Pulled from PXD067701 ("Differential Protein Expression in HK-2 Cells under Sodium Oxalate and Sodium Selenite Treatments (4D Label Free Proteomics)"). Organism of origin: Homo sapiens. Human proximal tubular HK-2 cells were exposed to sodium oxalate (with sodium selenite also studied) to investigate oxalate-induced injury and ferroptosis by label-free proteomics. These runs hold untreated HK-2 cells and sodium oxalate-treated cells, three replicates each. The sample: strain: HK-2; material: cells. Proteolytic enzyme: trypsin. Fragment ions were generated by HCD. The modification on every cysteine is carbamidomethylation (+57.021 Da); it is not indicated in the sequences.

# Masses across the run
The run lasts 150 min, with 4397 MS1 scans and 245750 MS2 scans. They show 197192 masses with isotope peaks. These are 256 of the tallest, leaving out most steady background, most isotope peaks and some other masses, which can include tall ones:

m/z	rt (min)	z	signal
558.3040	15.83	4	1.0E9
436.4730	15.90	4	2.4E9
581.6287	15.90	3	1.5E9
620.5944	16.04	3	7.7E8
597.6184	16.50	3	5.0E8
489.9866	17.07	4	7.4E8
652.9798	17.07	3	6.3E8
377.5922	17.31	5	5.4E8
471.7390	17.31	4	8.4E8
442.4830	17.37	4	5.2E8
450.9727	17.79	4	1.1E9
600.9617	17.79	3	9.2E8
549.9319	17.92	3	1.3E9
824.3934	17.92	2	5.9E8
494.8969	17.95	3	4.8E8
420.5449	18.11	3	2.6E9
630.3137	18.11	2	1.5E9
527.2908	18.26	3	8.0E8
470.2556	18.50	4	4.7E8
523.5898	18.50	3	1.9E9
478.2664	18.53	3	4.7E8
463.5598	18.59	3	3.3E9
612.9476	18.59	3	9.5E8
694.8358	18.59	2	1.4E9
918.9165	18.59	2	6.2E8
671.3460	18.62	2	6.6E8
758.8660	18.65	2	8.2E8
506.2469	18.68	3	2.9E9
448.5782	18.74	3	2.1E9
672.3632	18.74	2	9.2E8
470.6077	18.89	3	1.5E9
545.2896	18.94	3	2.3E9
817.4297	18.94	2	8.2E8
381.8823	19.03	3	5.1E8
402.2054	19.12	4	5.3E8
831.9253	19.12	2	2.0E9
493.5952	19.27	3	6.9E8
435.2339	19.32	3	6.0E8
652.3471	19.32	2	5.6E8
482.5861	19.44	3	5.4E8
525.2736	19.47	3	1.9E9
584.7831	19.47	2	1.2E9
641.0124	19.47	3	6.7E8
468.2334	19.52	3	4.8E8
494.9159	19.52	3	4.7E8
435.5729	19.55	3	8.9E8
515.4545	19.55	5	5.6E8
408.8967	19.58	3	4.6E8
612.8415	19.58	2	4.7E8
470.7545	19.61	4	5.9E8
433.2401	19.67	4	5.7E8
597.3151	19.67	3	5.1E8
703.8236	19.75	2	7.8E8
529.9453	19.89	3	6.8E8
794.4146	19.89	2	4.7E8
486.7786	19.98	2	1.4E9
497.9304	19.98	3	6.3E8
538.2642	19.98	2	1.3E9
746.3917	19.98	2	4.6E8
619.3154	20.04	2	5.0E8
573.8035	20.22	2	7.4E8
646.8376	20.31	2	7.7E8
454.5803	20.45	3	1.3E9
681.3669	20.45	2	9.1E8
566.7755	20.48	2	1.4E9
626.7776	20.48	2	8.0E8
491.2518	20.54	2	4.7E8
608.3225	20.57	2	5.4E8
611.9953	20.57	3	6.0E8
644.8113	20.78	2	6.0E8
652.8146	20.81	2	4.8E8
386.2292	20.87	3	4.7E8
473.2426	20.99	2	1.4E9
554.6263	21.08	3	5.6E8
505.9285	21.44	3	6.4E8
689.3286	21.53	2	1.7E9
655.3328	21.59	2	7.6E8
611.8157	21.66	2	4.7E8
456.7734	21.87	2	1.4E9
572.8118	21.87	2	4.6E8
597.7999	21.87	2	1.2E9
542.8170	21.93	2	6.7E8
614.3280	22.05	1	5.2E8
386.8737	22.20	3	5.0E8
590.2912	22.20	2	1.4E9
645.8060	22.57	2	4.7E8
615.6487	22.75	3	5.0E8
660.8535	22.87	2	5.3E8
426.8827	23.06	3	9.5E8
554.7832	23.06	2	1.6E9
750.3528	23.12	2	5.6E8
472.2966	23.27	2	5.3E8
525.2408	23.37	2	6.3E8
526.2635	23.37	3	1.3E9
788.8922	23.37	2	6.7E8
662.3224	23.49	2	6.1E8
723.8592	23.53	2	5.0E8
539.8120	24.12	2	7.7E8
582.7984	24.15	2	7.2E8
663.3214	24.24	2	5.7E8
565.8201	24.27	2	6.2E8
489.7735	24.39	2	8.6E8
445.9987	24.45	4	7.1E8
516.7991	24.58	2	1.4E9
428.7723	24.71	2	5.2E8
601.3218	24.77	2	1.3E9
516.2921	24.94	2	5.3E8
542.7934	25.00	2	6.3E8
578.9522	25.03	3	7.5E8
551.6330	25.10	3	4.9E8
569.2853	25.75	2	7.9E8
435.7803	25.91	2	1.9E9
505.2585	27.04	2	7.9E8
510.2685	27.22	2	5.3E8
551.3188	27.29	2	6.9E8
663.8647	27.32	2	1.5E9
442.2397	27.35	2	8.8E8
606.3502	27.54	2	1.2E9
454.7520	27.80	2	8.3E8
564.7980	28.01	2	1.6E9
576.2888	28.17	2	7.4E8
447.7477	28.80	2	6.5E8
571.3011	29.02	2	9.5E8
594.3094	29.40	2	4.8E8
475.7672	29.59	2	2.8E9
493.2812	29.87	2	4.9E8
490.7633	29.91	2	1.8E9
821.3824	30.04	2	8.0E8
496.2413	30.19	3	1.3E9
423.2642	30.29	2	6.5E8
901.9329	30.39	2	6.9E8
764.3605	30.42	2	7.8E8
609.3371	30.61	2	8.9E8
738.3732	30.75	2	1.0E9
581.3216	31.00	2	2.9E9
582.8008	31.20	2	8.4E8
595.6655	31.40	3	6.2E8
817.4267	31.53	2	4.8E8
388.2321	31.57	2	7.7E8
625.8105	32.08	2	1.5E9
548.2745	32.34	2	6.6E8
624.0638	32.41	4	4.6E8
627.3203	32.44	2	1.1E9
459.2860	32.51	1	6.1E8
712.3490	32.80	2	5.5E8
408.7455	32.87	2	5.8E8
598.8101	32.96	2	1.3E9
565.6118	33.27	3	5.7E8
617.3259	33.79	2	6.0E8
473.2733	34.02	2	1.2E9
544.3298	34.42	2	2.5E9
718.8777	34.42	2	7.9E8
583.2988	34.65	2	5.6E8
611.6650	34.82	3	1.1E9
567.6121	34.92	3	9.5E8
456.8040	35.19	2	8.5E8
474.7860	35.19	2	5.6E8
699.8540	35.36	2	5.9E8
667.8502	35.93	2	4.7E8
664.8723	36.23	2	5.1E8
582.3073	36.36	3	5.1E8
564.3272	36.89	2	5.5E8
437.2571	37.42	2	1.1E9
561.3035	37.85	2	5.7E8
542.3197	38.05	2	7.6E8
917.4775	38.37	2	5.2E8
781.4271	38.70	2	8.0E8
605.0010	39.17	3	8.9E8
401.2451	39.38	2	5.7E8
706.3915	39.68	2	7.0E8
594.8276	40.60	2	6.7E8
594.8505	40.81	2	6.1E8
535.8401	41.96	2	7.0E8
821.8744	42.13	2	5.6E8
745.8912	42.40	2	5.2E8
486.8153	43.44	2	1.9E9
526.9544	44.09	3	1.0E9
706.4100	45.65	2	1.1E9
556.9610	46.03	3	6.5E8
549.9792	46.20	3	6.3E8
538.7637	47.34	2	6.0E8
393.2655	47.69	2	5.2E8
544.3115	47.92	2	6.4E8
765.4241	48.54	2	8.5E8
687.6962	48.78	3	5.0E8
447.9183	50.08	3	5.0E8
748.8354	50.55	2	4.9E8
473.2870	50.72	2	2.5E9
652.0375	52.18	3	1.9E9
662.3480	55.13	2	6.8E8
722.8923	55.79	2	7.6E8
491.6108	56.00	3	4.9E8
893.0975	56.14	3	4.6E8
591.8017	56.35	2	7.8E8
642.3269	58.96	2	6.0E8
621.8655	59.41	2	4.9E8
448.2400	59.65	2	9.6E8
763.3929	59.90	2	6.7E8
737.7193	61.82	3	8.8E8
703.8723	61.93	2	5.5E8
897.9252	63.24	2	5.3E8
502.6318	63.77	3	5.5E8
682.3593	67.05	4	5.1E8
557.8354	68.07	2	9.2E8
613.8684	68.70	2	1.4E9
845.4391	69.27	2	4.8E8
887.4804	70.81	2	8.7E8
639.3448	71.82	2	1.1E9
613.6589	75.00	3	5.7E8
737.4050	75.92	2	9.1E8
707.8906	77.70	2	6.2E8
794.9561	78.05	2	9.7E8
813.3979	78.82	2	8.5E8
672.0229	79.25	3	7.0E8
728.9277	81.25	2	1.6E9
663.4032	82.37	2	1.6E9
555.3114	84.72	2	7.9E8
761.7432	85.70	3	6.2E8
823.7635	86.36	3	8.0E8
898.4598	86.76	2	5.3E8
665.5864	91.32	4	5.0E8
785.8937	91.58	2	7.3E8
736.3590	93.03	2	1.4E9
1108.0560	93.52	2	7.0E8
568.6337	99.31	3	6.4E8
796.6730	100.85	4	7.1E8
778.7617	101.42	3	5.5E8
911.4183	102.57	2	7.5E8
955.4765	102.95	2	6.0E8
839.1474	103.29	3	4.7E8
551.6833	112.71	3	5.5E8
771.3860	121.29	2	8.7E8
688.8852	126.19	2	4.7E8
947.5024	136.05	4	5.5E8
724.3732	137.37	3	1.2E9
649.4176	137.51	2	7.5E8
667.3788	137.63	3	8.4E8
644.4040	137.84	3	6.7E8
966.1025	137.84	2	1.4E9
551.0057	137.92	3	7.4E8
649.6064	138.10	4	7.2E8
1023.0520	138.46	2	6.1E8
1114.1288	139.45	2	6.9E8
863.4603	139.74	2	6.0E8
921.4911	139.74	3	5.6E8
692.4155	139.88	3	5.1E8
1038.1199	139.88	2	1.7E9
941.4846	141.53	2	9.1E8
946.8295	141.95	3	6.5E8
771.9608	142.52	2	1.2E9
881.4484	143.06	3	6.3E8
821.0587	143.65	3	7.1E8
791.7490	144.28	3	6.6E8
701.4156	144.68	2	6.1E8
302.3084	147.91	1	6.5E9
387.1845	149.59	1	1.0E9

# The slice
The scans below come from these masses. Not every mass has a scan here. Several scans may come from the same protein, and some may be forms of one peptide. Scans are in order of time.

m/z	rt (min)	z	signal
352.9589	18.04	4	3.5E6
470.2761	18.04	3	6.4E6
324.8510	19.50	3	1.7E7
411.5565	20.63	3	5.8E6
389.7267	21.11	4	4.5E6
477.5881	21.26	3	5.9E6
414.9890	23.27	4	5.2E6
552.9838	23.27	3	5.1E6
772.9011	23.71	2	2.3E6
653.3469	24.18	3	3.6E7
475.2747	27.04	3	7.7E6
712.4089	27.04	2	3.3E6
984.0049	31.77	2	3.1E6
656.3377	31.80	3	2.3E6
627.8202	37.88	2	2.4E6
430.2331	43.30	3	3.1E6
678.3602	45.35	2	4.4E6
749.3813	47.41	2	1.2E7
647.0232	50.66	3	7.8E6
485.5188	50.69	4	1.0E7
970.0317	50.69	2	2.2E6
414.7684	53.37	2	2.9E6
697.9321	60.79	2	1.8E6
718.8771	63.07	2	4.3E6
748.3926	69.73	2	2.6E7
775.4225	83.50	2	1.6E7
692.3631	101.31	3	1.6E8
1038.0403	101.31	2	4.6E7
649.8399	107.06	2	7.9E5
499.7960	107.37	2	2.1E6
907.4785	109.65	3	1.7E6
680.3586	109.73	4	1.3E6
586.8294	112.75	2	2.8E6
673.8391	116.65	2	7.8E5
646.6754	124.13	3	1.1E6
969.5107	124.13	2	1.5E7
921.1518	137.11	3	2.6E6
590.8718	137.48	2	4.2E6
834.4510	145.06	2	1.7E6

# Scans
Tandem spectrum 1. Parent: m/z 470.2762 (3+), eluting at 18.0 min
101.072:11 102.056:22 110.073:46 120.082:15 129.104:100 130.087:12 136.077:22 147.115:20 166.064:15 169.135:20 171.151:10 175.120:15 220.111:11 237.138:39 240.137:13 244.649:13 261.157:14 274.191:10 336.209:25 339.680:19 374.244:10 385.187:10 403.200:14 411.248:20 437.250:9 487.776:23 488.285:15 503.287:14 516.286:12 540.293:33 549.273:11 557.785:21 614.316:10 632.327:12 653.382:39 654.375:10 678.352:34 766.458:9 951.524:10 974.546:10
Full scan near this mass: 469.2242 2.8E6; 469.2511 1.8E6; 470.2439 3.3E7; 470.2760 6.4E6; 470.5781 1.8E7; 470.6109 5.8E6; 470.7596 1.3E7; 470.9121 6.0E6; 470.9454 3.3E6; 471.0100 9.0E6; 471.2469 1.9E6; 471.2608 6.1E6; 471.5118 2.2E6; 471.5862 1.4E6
Peptide matches:
  VHVVPAKPEGTFK | probable
Assignments: imm E (102.06), imm H (110.07), imm F (120.08), y1-H2O (129.10), y1-NH3 (130.09), y1 (147.12), b2 (237.14), b3 (336.21), y6++ (339.68), y12+++ (437.25), y9++ (487.78), y6 (678.35), y9 (974.55)

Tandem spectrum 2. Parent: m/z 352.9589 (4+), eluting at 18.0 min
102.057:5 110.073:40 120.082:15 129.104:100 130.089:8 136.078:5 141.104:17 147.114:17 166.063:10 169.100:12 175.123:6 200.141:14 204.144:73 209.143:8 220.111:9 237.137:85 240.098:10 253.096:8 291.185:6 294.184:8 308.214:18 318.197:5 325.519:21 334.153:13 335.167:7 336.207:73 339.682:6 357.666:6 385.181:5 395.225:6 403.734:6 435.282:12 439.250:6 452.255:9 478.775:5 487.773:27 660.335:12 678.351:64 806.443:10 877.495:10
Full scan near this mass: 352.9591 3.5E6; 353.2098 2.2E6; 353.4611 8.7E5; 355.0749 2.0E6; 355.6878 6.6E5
The same neutral mass as scan 1, in a different charge state and at about the same time. The peaks in common include scan 1's b2, b3, y1, y6, y6++ and y9++.
Peptide matches:
  VHVVPAKPEGTFK | secure
Assignments: imm E (102.06), imm H (110.07), imm F (120.08), y1-H2O (129.10), y1-NH3 (130.09), internal-PA-CO (141.10), y1 (147.11), internal-PA (169.10), internal-AK (200.14), a2 (209.14), b2 (237.14), y2 (294.18), a3 (308.21), b3-H2O (318.20), y9+++ (325.52), b3 (336.21), y6++ (339.68), y7++ (403.73), b4 (435.28), y8++ (439.25), y4 (452.26), y9-H2O++ (478.78), y9++ (487.77), y6-H2O (660.34), y6 (678.35), y7 (806.44), y8 (877.50)

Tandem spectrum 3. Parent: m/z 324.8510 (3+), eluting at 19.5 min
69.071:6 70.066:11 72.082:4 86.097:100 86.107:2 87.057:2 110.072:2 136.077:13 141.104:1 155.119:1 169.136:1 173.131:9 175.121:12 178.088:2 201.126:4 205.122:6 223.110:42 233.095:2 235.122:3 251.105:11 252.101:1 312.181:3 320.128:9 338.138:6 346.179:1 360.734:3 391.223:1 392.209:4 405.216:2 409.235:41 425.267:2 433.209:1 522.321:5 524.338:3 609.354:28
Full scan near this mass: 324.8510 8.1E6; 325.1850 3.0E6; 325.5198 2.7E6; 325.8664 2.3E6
Peptide matches:
  ISYSIPHR | secure
Assignments: imm P (70.07), imm L/I (86.10), imm H (110.07), imm Y (136.08), a2 (173.13), y1 (175.12), b2 (201.13), y3++ (205.12), internal-SY-CO (223.11), internal-SY-H2O (233.10), internal-PH (235.12), internal-SY (251.11), y2 (312.18), internal-SYS-H2O (320.13), internal-SYS (338.14), b3-H2O (346.18), y3-H2O (391.22), y3-NH3 (392.21), y3 (409.24), b4-H2O (433.21), y4 (522.32), y5 (609.35)

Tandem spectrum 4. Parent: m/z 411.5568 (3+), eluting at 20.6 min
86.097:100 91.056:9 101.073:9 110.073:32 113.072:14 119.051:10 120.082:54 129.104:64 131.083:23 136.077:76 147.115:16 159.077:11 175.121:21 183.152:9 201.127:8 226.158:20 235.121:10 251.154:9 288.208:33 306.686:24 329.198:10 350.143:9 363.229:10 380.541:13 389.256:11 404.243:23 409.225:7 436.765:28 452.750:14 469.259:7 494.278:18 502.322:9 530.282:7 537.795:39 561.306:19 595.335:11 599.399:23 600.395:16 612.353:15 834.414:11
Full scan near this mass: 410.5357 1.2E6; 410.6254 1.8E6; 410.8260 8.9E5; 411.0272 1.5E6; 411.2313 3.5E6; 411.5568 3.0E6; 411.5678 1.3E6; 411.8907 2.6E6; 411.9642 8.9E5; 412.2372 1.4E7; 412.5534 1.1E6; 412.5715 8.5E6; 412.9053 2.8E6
Peptide matches:
  GTSDFLPSRPR | secure
Assignments: imm L/I (86.10), imm F (120.08), a2 (131.08), b2 (159.08), y1 (175.12), y5++ (306.69), y6++ (363.23), y7++ (436.77), y8++ (494.28), y9++ (537.80), y5-NH3 (595.34)

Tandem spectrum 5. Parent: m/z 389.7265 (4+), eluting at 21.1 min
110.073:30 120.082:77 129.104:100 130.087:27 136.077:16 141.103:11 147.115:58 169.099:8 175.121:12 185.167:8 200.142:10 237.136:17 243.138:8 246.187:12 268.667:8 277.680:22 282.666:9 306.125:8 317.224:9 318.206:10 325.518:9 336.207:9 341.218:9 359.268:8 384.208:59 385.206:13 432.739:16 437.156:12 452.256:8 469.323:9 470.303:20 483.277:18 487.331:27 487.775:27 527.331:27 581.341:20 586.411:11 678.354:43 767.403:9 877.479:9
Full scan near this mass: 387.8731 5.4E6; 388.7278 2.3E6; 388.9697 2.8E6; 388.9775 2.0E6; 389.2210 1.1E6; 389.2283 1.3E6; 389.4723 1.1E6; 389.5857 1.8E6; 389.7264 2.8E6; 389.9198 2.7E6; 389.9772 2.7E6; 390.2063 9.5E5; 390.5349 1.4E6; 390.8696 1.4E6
Compared with scan 1, this peptide measures about 147.07 Da heavier. Recurring here: that scan's y1, y6 and y9++. Shifted by that mass: scan 1's b2 to 384.21 (b3 here), b3 to 483.28 (b4 here).
Peptide matches:
  FVHVVPAKPEGTFK | secure
Assignments: imm H (110.07), imm F (120.08), y1-H2O (129.10), y1-NH3 (130.09), internal-PA-CO (141.10), y1 (147.12), internal-PA (169.10), internal-AK (200.14), internal-VH (237.14), y9+++ (325.52), internal-VHV (336.21), b3 (384.21), y4 (452.26), b4 (483.28), y9++ (487.78), y6 (678.35)

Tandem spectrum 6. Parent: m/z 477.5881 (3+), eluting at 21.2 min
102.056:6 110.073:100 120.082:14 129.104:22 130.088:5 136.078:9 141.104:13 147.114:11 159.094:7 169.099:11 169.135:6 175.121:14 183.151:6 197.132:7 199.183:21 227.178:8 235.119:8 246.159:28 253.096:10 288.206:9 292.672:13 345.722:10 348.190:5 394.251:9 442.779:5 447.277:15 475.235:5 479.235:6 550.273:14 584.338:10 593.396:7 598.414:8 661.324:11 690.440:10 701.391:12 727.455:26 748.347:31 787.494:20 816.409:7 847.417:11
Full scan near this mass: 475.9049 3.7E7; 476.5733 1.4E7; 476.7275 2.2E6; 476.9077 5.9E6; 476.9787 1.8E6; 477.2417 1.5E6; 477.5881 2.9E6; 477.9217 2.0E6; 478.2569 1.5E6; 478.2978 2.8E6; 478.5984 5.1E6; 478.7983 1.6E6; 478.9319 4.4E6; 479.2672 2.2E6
Peptide matches:
  HPVLHVSWNDAR | secure
Assignments: imm H (110.07), imm W (159.09), internal-PV-CO (169.14), y1 (175.12), internal-PV (197.13), b2 (235.12), y2 (246.16), b5++ (292.67), b4 (447.28), y4 (475.24), b5 (584.34), y6 (748.35), y7 (847.42)

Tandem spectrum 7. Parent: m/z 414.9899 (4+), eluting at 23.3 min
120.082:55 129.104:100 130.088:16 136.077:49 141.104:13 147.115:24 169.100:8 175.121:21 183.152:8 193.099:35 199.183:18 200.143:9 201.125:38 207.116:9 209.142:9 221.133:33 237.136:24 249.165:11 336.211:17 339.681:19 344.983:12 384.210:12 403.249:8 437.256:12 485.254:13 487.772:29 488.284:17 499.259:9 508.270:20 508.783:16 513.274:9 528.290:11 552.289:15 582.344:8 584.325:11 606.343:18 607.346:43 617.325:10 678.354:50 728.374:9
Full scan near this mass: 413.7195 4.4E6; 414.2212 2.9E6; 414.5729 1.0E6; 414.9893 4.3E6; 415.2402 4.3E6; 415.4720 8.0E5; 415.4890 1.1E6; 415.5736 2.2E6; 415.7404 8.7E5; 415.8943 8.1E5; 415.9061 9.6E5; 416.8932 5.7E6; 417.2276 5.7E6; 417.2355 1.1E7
Compared with scan 5, this peptide measures about 101.05 Da heavier. Shared peaks include that scan's y1, y6 and y9++. Shifted by that mass: that scan's b3 to 485.25 (b4 here), b4 to 584.33 (b5 here).
Peptide matches:
  TFVHVVPAKPEGTFK | probable
Assignments: imm F (120.08), y1-H2O (129.10), y1-NH3 (130.09), y1 (147.12), a2 (221.13), y6++ (339.68), internal-FVH (384.21), y12+++ (437.26), b4 (485.25), y9++ (487.77), b5 (584.33), y6 (678.35)

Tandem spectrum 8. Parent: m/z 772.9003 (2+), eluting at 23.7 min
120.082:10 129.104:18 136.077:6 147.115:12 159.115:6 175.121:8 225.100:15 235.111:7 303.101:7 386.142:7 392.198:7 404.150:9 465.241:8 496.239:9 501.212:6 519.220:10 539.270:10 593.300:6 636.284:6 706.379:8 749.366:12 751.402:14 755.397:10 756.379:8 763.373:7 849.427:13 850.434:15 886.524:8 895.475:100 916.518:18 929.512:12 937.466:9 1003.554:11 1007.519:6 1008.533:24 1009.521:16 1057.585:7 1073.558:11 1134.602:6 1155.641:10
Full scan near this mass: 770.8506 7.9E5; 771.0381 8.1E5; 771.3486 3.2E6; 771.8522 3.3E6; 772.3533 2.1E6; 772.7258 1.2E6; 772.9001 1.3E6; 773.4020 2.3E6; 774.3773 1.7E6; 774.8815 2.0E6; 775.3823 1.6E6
Peptide matches:
  ASSGSFLPSANEHLK | uncertain
Assignments: imm F (120.08), y1-H2O (129.10), y1 (147.12), b6-H2O (519.22), y8 (895.48), y9 (1008.53)

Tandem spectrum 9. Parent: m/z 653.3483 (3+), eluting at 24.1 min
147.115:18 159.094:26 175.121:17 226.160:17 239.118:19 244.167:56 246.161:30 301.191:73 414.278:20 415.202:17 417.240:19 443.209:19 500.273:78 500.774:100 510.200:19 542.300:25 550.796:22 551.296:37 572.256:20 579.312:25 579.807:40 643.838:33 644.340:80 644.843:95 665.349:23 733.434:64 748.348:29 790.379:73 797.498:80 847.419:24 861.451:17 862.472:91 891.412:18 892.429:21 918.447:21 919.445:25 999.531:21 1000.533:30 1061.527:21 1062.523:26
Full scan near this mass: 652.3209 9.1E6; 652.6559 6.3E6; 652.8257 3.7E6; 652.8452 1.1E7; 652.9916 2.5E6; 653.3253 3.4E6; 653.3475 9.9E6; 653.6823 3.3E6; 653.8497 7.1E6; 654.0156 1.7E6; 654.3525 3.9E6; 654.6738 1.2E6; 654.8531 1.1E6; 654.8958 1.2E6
Against scan 6, this peptide measures about 527.28 Da heavier. The peaks in common include scan 6's y1, y2, y6 and y7.
Peptide matches:
  ERLEHPVLHVSWNDAR | probable
Assignments: imm W (159.09), y1 (175.12), y2 (246.16), y7-H2O++ (415.20), b5 (665.35), y6 (748.35), y7 (847.42)

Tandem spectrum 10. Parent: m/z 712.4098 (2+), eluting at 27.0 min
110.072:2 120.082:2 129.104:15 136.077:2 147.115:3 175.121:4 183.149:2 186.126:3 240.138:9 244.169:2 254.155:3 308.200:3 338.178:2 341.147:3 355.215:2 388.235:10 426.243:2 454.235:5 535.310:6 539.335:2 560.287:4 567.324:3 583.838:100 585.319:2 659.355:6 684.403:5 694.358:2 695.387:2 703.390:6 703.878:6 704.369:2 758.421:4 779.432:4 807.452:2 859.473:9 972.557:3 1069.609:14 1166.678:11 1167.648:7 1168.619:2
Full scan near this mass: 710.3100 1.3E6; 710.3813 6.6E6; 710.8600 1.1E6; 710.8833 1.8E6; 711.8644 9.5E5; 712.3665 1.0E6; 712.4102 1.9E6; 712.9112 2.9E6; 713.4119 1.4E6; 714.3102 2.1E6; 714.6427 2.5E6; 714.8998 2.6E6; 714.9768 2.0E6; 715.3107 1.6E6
Peptide matches:
  EKPPITVVGDVGGR | secure
Assignments: y1 (175.12), b2-H2O (240.14), internal-PPI (308.20), b3-NH3 (338.18), y4 (388.24), y11++ (535.31), y6 (560.29), y12++ (583.84), y7 (659.36), y8 (758.42), y9 (859.47), y10 (972.56), y11 (1069.61)

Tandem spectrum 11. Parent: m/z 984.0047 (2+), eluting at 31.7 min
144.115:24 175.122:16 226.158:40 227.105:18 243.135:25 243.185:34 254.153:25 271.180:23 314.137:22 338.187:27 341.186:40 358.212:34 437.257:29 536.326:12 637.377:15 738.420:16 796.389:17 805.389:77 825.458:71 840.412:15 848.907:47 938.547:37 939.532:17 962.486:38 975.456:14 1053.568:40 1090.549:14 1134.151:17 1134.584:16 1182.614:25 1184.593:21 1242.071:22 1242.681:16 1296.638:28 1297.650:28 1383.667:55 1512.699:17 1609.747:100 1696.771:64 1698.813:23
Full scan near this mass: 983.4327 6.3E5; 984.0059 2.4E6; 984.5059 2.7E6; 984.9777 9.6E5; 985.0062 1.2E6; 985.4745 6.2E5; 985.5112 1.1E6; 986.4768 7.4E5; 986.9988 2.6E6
Peptide matches:
  K[Carbamyl]VSPESNEDISTTVVYR | probable
Assignments: a1 (144.12), y1 (175.12), internal-PE (227.11), a2 (243.19), b2-NH3 (254.15), b2 (271.18), internal-SPE (314.14), y2 (338.19), b3-NH3 (341.19), b3 (358.21), y3 (437.26), y4 (536.33), y5 (637.38), y6 (738.42), y14-H2O++ (796.39), y14++ (805.39), y7 (825.46), y15-NH3++ (840.41), y15++ (848.91), y8 (938.55), y9 (1053.57), y10 (1182.61), y11 (1296.64), y11 13C (1297.65), y12 (1383.67), y13 (1512.70), y14 (1609.75), y15 (1696.77)

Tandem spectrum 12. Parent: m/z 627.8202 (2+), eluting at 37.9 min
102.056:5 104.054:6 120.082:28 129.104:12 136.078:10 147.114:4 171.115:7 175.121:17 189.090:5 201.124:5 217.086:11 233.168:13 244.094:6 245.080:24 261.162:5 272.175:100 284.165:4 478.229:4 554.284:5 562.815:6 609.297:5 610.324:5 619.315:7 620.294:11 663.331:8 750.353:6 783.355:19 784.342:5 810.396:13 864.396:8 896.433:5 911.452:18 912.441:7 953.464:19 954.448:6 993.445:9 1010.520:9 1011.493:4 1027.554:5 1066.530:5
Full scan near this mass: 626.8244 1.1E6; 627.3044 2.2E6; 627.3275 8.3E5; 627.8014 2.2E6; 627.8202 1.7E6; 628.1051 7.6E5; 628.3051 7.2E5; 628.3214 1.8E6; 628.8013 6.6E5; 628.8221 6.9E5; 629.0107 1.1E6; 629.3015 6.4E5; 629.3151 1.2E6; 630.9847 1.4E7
Peptide matches:
  STLGLYMEANR | secure
Assignments: imm E (102.06), imm M (104.05), imm Y (136.08), y1 (175.12), b2 (189.09), b3-H2O (284.17), y5 (620.29), y6 (783.36), y7 (896.43), y8 (953.46)

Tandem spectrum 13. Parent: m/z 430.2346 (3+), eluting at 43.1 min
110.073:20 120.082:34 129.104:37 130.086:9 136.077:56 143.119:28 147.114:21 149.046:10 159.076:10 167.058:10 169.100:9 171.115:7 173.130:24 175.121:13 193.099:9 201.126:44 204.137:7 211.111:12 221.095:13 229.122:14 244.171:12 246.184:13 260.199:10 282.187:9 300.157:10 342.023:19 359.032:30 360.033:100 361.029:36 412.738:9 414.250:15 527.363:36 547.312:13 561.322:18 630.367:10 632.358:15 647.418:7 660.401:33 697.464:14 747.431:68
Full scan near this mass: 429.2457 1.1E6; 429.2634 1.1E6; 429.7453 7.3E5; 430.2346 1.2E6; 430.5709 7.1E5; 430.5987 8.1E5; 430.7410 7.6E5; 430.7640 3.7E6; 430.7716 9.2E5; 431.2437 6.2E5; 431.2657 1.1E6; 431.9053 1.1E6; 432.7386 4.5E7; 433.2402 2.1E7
Peptide matches:
  GLVDAHLYCLK | outside chance
Assignments: imm H (110.07), y1-H2O (129.10), y1-NH3 (130.09), imm Y (136.08), a2 (143.12), y1 (147.11), b2 (171.12), y2 (260.20)

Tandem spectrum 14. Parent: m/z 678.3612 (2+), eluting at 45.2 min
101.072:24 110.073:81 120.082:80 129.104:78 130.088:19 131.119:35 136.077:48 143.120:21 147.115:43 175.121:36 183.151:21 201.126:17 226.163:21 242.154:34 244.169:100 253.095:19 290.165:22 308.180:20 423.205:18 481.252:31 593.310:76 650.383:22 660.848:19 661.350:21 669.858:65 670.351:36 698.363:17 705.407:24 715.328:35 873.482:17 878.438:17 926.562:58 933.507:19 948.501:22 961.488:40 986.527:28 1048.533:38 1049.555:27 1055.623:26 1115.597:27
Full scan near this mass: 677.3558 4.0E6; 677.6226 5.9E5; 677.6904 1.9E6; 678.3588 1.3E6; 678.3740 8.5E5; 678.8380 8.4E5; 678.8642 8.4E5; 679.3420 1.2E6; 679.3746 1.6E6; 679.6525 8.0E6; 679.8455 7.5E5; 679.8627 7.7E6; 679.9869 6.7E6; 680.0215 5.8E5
Peptide matches:
  GIHDLDNISFPK | secure
Assignments: imm H (110.07), imm F (120.08), y1-H2O (129.10), y1-NH3 (130.09), a2 (143.12), y1 (147.12), y2 (244.17), b3-H2O (290.17), b3 (308.18), b4 (423.21), y10++ (593.31), p-NH3++ (669.86), y6 (705.41), b8 (878.44), y8 (933.51), y9 (1048.53)

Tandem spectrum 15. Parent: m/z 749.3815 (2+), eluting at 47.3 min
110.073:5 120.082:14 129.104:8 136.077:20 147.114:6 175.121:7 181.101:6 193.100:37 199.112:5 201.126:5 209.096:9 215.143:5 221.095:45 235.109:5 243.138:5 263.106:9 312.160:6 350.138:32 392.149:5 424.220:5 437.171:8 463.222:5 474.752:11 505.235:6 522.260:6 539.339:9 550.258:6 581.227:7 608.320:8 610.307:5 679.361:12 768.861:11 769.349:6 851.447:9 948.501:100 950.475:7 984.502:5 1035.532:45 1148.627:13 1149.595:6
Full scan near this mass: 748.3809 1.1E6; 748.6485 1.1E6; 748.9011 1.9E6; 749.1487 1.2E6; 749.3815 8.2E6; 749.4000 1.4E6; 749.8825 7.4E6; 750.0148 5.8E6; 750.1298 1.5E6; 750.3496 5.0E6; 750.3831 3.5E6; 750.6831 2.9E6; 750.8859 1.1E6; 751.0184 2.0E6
Peptide matches:
  GYELSPTAAANFTR | secure
Assignments: imm F (120.08), imm Y (136.08), y1 (175.12), internal-PT-H2O (181.10), a2 (193.10), internal-PT (199.11), internal-LS (201.13), internal-EL-CO (215.14), b2 (221.10), internal-EL (243.14), b3 (350.14), b4 (463.22), y9++ (474.75), a5 (522.26), b5 (550.26), y5 (608.32), y6 (679.36), y8 (851.45), y9 (948.50), y10 (1035.53), y11 (1148.63)

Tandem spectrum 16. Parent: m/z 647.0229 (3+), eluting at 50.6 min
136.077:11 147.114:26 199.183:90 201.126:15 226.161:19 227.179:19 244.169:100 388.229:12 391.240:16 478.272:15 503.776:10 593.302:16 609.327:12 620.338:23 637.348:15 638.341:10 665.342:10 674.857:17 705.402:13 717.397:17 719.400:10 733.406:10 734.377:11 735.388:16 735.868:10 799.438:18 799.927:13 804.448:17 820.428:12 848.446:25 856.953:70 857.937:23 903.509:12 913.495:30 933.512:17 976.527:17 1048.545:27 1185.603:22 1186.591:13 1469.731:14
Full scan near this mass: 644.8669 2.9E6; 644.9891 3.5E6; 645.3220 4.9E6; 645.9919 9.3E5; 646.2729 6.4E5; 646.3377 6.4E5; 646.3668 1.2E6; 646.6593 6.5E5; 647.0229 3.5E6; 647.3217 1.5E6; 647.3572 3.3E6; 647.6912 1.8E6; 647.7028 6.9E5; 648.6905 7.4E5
Relative to scan 14, this peptide measures about 583.34 Da heavier. Recurring here: that scan's y1, y2, y6, y8, y9 and y10++.
Peptide matches:
  IIDKNGIHDLDNISFPK | secure
Assignments: y1 (147.11), a2 (199.18), internal-IS (201.13), b2 (227.18), y2 (244.17), y3 (391.24), y4 (478.27), b9++ (503.78), y10++ (593.30), b11-NH3++ (609.33), b12++ (674.86), y6 (705.40), y13++ (735.39), y14++ (799.44), y7 (820.43), b15++ (848.45), y15++ (856.95), y16++ (913.50), y8 (933.51), y9 (1048.55), y10 (1185.60)

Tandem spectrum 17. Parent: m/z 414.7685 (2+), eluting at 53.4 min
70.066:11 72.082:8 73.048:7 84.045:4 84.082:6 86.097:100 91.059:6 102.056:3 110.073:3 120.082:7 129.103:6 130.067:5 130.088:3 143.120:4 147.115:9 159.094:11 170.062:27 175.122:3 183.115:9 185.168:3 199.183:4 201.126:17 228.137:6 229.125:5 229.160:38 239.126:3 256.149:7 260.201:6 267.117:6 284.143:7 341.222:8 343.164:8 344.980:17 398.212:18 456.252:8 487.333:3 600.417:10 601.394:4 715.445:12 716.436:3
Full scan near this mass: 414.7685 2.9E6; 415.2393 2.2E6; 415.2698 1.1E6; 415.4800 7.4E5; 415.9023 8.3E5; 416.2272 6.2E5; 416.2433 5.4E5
Peptide matches:
  IGGLDIIK | probable
Assignments: imm K-NH3 (84.08), imm L/I (86.10), y1-H2O (129.10), y1-NH3 (130.09), a2 (143.12), y1 (147.12), b3 (228.14), y2 (260.20), b4 (341.22), internal-GGLD (343.16), b5 (456.25), y5 (601.39), y7 (715.45)

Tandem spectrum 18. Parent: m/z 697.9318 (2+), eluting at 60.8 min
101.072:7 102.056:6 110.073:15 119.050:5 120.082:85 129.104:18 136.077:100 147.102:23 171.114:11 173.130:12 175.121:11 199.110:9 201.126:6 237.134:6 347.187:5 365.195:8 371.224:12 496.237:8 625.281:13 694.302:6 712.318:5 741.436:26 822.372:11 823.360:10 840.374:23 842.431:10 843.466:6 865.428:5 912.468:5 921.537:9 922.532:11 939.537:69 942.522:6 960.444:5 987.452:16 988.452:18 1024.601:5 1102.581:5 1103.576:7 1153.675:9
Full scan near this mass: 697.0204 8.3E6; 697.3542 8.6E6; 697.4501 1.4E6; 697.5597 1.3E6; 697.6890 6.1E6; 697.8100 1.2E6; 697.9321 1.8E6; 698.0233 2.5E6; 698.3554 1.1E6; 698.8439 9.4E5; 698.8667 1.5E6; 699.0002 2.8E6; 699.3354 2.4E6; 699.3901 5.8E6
Peptide matches:
  LKENGELLPILR | outside chance
Assignments: imm E (102.06), y1 (175.12), b3 (371.22), y9 (1024.60), y10 (1153.68)

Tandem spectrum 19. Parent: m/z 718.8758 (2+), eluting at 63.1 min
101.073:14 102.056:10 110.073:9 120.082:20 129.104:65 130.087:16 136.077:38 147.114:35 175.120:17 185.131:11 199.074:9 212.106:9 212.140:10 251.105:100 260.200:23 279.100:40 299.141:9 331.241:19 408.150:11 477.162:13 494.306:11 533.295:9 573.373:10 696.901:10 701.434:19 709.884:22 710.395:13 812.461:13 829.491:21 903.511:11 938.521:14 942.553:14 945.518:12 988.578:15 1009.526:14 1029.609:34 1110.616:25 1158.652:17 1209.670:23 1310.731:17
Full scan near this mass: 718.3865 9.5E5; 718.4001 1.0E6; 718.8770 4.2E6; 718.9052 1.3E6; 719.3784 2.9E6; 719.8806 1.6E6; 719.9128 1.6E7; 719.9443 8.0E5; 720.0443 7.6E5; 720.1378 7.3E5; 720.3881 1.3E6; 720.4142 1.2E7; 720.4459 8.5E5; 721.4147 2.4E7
Peptide matches:
  DYESLQQELALK | secure
Assignments: imm Q (101.07), imm E (102.06), y1-H2O (129.10), y1-NH3 (130.09), imm Y (136.08), y1 (147.11), internal-LA (185.13), a2 (251.11), y2 (260.20), b2 (279.10), y3 (331.24), b3 (408.15), b4-H2O (477.16), y5 (573.37), y6 (701.43), y7-NH3 (812.46), y7 (829.49), y9 (1029.61), y10 (1158.65)

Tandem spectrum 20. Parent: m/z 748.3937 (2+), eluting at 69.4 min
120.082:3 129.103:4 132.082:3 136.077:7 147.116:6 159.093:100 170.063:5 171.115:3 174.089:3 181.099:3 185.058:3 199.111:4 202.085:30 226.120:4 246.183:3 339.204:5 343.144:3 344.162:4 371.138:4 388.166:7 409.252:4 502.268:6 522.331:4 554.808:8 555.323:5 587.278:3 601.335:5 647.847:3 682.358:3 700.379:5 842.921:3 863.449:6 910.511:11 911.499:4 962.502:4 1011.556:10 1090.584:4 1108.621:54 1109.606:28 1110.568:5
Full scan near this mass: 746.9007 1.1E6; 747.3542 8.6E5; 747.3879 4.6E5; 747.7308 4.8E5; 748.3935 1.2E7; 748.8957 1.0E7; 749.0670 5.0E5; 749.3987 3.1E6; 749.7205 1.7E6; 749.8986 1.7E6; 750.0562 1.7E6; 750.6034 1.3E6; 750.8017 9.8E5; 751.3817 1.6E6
Peptide matches:
  SNWPTYPQLYVK | secure
Assignments: y1-H2O (129.10), imm Y (136.08), y1 (147.12), imm W (159.09), internal-PT-CO (171.12), a2 (174.09), internal-PT-H2O (181.10), b2-NH3 (185.06), internal-PT (199.11), b2 (202.09), internal-PQ (226.12), y2 (246.18), internal-PQL (339.20), b3-NH3 (371.14), b3 (388.17), y3 (409.25), internal-YPQL (502.27), y4 (522.33), y9++ (554.81), y10++ (647.85), y7 (910.51), y8 (1011.56), y9-H2O (1090.58), y9 (1108.62)

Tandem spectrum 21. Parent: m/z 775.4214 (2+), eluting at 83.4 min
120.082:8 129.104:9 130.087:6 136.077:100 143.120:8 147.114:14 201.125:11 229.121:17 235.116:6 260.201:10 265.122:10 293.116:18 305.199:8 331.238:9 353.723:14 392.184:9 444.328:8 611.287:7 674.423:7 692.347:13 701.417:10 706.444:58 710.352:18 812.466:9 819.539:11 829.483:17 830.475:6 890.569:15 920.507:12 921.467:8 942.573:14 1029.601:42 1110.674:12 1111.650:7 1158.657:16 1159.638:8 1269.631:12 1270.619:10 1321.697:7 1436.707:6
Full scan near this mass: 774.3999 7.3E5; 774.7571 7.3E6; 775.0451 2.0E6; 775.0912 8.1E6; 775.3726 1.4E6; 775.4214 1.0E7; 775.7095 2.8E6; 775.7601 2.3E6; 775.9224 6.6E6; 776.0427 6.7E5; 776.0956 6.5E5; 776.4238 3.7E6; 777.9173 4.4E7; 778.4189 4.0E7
Compared with scan 19, the neutral mass is about 113.09 Da heavier. Shared peaks include scan 19's y1, y2, y3, y7, y9 and y10. Shifted by that mass: scan 19's b2 to 392.18 (b3 here).
Peptide matches:
  LDYESLQQELALK | secure
Assignments: y1-H2O (129.10), y1-NH3 (130.09), imm Y (136.08), y1 (147.11), a2 (201.13), b2 (229.12), y2 (260.20), internal-YE-CO (265.12), internal-YE (293.12), y3 (331.24), b3 (392.18), y4 (444.33), y6 (701.42), y12-NH3++ (710.35), y7-NH3 (812.47), y7 (829.48), y8 (942.57), y9 (1029.60), y10 (1158.66), y11 (1321.70), y12 (1436.71)

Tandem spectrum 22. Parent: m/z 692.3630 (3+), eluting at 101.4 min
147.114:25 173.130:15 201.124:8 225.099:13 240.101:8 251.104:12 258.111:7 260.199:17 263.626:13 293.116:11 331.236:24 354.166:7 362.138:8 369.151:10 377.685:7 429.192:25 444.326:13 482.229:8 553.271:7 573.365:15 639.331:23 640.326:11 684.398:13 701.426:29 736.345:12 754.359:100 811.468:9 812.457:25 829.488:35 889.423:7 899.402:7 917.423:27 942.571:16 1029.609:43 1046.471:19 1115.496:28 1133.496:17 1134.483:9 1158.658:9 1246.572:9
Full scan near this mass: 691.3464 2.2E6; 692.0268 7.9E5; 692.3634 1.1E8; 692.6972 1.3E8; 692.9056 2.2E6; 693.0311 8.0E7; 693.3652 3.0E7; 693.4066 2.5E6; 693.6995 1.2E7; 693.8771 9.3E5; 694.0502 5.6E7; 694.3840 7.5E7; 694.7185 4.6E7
Against scan 21, the neutral mass is about 525.24 Da heavier. Recurring here: scan 21's y2, y3, y4, y6, y7, y8, y9 and y10. Moved by the same mass: that scan's b2 to 754.36 (b7 here), b3 to 917.42 (b8 here).
Peptide matches:
  HSFGPLDYESLQQELALK | secure
Assignments: y1 (147.11), internal-SL-CO (173.13), internal-SL (201.12), b2 (225.10), internal-QE-H2O (240.10), internal-QE (258.11), y2 (260.20), b5++ (263.63), internal-YE (293.12), y3 (331.24), b3-H2O (354.17), b7++ (377.69), b4 (429.19), y4 (444.33), y5 (573.37), b6 (639.33), y6-NH3 (684.40), y6 (701.43), b7-H2O (736.35), b7 (754.36), y7-H2O (811.47), y7-NH3 (812.46), y7 (829.49), a8 (889.42), b8-H2O (899.40), b8 (917.42), y8 (942.57), y9 (1029.61), b9 (1046.47), b10-H2O (1115.50), b10 (1133.50), y10 (1158.66), b11 (1246.57)

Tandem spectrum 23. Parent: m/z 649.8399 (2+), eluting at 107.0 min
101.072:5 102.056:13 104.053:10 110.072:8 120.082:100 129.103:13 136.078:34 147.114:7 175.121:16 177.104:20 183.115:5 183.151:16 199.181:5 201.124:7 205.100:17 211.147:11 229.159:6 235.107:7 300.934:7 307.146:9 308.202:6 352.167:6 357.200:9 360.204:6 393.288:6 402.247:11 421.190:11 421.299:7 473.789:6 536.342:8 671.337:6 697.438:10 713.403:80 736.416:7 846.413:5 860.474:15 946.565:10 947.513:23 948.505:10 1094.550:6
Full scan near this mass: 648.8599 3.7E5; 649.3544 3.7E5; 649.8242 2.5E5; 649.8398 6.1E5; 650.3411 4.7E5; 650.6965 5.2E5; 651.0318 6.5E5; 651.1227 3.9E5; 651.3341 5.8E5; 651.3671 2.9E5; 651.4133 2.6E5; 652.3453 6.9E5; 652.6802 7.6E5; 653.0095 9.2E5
Peptide matches:
  GFFSFPVDNLR | secure
Assignments: imm F (120.08), y1 (175.12), a2 (177.10), b2 (205.10), b3 (352.17), y6++ (357.20), y3 (402.25), b4-H2O (421.19), y6 (713.40), y7 (860.47), y8 (947.51), y9 (1094.55)

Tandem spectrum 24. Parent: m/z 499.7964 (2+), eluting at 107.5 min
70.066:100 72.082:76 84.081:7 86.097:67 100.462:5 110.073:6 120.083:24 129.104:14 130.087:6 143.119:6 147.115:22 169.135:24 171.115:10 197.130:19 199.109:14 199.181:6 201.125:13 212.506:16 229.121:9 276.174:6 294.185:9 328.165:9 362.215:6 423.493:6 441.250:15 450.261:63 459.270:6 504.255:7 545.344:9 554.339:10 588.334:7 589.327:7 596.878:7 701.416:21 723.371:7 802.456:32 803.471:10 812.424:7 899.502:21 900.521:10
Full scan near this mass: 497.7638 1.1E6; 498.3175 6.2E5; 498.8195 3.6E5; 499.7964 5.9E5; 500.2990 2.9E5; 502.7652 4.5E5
Peptide matches:
  VPTFLFFK | secure
Assignments: imm P (70.07), imm V (72.08), imm K-NH3 (84.08), imm L/I (86.10), imm F (120.08), y1-H2O (129.10), y1-NH3 (130.09), y1 (147.12), a2 (169.14), internal-PT-CO (171.12), b2 (197.13), internal-PT (199.11), y2-H2O (276.17), y2 (294.19), y3 (441.25), y7++ (450.26), y4 (554.34), y5 (701.42), y6 (802.46), y7 (899.50)

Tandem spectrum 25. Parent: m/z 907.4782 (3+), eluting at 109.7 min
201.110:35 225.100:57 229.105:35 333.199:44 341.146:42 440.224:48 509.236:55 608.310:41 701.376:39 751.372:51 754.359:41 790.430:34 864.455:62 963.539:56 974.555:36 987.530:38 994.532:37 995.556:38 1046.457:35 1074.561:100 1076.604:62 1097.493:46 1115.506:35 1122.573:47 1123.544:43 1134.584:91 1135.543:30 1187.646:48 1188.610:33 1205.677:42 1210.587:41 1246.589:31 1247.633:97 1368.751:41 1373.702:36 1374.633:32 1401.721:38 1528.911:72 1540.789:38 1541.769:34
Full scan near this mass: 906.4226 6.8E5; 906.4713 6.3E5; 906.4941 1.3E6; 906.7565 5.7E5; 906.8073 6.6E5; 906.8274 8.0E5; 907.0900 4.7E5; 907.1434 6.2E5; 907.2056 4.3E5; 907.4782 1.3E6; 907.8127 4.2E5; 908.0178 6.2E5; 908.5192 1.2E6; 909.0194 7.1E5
Peptide matches:
  HSFGPLDYESLQQELALKETVWK as its M+2 isotope | probable
Assignments: b2 (225.10), b7 (754.36), y8 (974.56), b9 (1046.46), b20-NH3++ (1135.54), b11 (1246.59), y21++ (1247.63), b12 (1374.63)

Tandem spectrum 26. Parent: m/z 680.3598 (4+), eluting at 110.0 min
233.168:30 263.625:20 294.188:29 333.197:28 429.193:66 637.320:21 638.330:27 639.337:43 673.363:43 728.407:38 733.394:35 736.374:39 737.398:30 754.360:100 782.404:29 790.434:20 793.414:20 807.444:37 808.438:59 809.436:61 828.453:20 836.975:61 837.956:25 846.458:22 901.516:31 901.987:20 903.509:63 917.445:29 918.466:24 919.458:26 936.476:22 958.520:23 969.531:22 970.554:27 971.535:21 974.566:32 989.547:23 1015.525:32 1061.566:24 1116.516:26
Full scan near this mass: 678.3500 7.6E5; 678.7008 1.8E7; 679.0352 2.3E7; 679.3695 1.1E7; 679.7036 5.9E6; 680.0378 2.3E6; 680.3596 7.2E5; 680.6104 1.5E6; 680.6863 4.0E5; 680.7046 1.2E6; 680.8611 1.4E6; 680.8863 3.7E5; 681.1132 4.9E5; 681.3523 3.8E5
Against scan 22, the neutral mass is about 643.34 Da heavier. The peaks in common include that scan's b4, b5++, b6 and b7. Moved by the same mass: scan 22's y3 to 974.57 (y8 here).
Peptide matches:
  HSFGPLDYESLQQELALKETVWK | probable
Assignments: b5++ (263.63), y2 (333.20), b4 (429.19), b6 (639.34), y12-NH3++ (728.41), b7 (754.36), y6 (790.43), y14-NH3++ (828.45), y14++ (836.98), y8 (974.57)

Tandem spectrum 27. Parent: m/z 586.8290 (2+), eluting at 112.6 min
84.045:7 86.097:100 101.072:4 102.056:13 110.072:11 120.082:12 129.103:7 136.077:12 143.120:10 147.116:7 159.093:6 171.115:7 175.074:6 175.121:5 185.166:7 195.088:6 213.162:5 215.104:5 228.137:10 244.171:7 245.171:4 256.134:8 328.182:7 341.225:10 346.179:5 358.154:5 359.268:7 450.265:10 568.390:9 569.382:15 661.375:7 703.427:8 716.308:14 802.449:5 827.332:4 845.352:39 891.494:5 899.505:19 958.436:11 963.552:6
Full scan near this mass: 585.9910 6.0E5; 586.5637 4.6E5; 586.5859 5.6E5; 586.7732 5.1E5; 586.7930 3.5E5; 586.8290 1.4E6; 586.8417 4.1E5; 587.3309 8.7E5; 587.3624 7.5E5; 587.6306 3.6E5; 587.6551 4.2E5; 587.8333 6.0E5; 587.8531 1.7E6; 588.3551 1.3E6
Peptide matches:
  SSVPTFLFFK | uncertain
Assignments: imm L/I (86.10), imm F (120.08), y1-H2O (129.10), b2 (175.07), b3-H2O (256.13), internal-PTF (346.18), y6 (802.45), y7 (899.51)

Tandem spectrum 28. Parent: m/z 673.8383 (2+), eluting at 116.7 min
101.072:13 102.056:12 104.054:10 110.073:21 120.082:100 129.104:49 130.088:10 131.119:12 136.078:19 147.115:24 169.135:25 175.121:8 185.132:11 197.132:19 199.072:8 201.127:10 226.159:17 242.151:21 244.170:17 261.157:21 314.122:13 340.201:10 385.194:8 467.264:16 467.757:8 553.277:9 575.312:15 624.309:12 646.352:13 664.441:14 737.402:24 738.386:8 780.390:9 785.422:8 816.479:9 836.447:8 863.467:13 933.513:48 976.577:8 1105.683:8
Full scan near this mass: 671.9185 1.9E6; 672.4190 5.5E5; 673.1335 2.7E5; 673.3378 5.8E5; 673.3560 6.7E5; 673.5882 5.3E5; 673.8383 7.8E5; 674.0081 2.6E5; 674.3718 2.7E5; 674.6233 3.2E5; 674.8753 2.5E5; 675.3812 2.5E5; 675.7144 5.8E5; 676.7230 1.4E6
Peptide matches: not identified

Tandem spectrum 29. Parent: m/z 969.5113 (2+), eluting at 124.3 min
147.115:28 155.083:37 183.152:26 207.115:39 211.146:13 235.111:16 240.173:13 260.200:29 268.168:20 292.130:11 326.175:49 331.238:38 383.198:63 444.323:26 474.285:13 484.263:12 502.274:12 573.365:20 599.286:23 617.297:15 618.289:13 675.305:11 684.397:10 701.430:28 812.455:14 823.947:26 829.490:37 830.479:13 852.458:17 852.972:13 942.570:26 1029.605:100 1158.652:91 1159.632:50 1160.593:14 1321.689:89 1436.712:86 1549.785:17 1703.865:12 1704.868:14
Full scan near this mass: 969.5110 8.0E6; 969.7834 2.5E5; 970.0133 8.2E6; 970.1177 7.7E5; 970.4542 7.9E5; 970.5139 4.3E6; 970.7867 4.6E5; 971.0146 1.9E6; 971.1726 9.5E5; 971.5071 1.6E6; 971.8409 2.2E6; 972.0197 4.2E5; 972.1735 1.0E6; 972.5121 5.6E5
Relative to scan 22, this peptide measures about 137.06 Da lighter. Shared peaks include scan 22's y3, y4, y5, y6, y7, y8, y9 and y10. Shifted by that mass: scan 22's b4 to 292.13 (b3 here), b6 to 502.27 (b5 here), b7 to 617.30 (b6 here).
Peptide matches:
  SFGPLDYESLQQELALK | secure
Assignments: y1 (147.12), internal-GP (155.08), internal-PL-CO (183.15), a2 (207.12), internal-PL (211.15), b2 (235.11), y2 (260.20), internal-GPL (268.17), b3 (292.13), internal-PLD (326.18), y3 (331.24), internal-GPLD (383.20), y4 (444.32), b5-H2O (484.26), b5 (502.27), y5 (573.37), b6-H2O (599.29), b6 (617.30), y6-NH3 (684.40), y6 (701.43), y7-NH3 (812.46), y14++ (823.95), y7 (829.49), y15++ (852.46), y8 (942.57), y9 (1029.61), y10 (1158.65), y11 (1321.69)

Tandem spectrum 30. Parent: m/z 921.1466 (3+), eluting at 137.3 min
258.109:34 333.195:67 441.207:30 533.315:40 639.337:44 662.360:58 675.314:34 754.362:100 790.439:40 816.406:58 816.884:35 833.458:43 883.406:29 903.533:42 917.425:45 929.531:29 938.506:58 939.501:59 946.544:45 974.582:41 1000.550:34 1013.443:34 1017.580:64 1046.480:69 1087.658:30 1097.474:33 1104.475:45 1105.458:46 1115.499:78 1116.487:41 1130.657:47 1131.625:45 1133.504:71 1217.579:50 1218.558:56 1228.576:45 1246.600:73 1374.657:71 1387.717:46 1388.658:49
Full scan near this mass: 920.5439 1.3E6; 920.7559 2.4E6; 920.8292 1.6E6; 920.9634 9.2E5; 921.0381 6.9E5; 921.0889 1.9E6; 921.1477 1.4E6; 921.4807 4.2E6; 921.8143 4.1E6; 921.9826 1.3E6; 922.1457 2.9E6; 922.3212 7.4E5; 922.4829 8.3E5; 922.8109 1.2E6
Compared with scan 26, this peptide measures about 43.01 Da heavier. Recurring here: that scan's b6, b7 and y2. Shifted by that mass: that scan's y6 to 833.46, y8 to 1017.58.
Peptide matches:
  HSFGPLDYESLQQELALK[Carbamyl]ETVWK | probable
Assignments: internal-QE (258.11), y2 (333.20), y4 (533.32), b6 (639.34), y5 (662.36), b7 (754.36), y6 (833.46), b8 (917.43), y7-NH3 (929.53), y7 (946.54), y8-NH3 (1000.55), y8 (1017.58), b9 (1046.48), b10-H2O (1115.50), y9 (1130.66), b10 (1133.50), b11-H2O (1228.58), b11 (1246.60), b12 (1374.66)

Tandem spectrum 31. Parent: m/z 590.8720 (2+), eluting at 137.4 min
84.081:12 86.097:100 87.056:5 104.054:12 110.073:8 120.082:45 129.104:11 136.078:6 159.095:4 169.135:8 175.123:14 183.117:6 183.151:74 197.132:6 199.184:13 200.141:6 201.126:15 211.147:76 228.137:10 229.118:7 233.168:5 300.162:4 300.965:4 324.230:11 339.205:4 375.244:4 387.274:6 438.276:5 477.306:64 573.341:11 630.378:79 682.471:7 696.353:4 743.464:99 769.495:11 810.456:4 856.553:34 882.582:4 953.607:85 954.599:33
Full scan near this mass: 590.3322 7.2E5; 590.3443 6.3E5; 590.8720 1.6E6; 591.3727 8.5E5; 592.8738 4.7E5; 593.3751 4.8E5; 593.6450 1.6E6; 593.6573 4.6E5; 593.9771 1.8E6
Peptide matches:
  AGVPLIGWVLR | secure
Assignments: imm L/I (86.10), imm W (159.10), internal-VP-CO (169.14), y1 (175.12), internal-PL-CO (183.15), internal-VP (197.13), a3 (200.14), internal-PL (211.15), b3 (228.14), internal-PLI (324.23), y3 (387.27), b5 (438.28), y8++ (477.31), y5 (630.38), y6 (743.46), y7 (856.55), y8 (953.61)

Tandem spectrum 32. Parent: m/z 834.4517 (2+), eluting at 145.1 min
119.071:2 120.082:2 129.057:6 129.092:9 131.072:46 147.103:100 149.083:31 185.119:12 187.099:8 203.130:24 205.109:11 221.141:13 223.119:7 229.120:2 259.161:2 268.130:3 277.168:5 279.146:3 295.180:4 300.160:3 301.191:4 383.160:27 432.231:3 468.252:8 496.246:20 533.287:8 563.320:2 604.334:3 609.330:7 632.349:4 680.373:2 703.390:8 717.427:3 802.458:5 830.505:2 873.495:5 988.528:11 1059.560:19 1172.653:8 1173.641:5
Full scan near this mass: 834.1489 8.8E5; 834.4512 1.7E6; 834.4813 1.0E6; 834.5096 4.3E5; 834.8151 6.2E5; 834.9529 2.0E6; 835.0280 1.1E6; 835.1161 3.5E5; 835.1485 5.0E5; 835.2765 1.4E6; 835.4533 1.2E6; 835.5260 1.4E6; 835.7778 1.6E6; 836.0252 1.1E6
Peptide matches: unidentified

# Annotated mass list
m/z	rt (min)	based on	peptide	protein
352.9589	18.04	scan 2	VHVVPAKPEGTFK	MRPL27
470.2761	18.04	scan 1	VHVVPAKPEGTFK	MRPL27
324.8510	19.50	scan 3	ISYSIPHR	MRPS22
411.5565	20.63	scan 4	GTSDFLPSRPR	LOX
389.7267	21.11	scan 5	FVHVVPAKPEGTFK	MRPL27
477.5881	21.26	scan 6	HPVLHVSWNDAR	SUMF2
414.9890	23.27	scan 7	TFVHVVPAKPEGTFK	MRPL27
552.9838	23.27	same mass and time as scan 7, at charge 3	TFVHVVPAKPEGTFK	MRPL27
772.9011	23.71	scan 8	ASSGSFLPSANEHLK (uncertain)	GLRX3, if the peptide is right
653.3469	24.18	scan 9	ERLEHPVLHVSWNDAR	SUMF2
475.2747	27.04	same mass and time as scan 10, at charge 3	EKPPITVVGDVGGR	PRPSAP1 (or a close relative)
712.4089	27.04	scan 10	EKPPITVVGDVGGR	PRPSAP1 (or a close relative)
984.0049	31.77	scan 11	K[Carbamyl]VSPESNEDISTTVVYR	GLS
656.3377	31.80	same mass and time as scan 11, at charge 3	K[Carbamyl]VSPESNEDISTTVVYR	GLS
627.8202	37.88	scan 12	STLGLYMEANR	EIF2B3
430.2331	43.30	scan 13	GLVDAHLYCLK (only a guess)	EIF2B3, if the peptide is right
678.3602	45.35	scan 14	GIHDLDNISFPK	PSMB2
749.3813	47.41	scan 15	GYELSPTAAANFTR	PSMB2
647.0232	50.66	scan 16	IIDKNGIHDLDNISFPK	PSMB2
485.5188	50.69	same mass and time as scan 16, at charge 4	IIDKNGIHDLDNISFPK	PSMB2
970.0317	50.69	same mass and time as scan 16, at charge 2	IIDKNGIHDLDNISFPK	PSMB2
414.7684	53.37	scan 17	IGGLDIIK	GLRX3
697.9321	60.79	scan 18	LKENGELLPILR (only a guess)	GLRX3, if the peptide is right
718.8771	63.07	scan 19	DYESLQQELALK	GLS
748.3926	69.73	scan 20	SNWPTYPQLYVK	GLRX3
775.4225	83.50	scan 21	LDYESLQQELALK	GLS
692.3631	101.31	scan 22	HSFGPLDYESLQQELALK	GLS
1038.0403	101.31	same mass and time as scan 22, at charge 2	HSFGPLDYESLQQELALK	GLS
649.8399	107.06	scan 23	GFFSFPVDNLR	PRPSAP1
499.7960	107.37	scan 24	VPTFLFFK	GLRX3
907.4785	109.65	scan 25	HSFGPLDYESLQQELALKETVWK as its M+2 isotope	GLS
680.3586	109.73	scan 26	HSFGPLDYESLQQELALKETVWK	GLS
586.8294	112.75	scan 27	SSVPTFLFFK (uncertain)	GLRX3, if the peptide is right
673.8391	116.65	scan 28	not assigned	-
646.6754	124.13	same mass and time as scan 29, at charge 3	SFGPLDYESLQQELALK	GLS
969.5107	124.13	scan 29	SFGPLDYESLQQELALK	GLS
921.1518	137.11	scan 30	HSFGPLDYESLQQELALK[Carbamyl]ETVWK	GLS
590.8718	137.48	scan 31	AGVPLIGWVLR	CMAS
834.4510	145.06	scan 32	not assigned	-

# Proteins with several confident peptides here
- Scans 1, 2, 5 and 7: 3 peptides of Large ribosomal subunit protein bL27m (MRPL27, Q9P0M9). These scans cover residues 129-143 of its 148 residues.
- Scans 6 and 9: 2 peptides of Inactive C-alpha-formylglycine-generating enzyme 2 (SUMF2, Q8NBJ7). These scans cover residues 138-153 of its 301 residues.
- Scans 10 and 23: 2 peptides of Phosphoribosyl pyrophosphate synthase-associated protein 1 (PRPSAP1, Q14558). These scans cover residues 142-152 and 237-250 of its 356 residues. 1 of the peptides could also come from a close relative.
- Scans 11, 19, 21, 22, 25, 26, 29 and 30: 6 peptides of Isoform 3 of Glutaminase kidney isoform, mitochondrial (GLS, O94925-3). These scans cover residues 551-590 of its 598 residues.
- Scans 14, 15 and 16: 3 peptides of Proteasome subunit beta type-2 (PSMB2, P49721). These scans cover residues 72-85 and 182-198 of its 201 residues.
- Scans 17, 20 and 24: 3 peptides of Glutaredoxin-3 (GLRX3, O76003). These scans cover residues 85-92, 210-217 and 297-308 of its 335 residues. Scans 8, 18 and 27 may belong here too.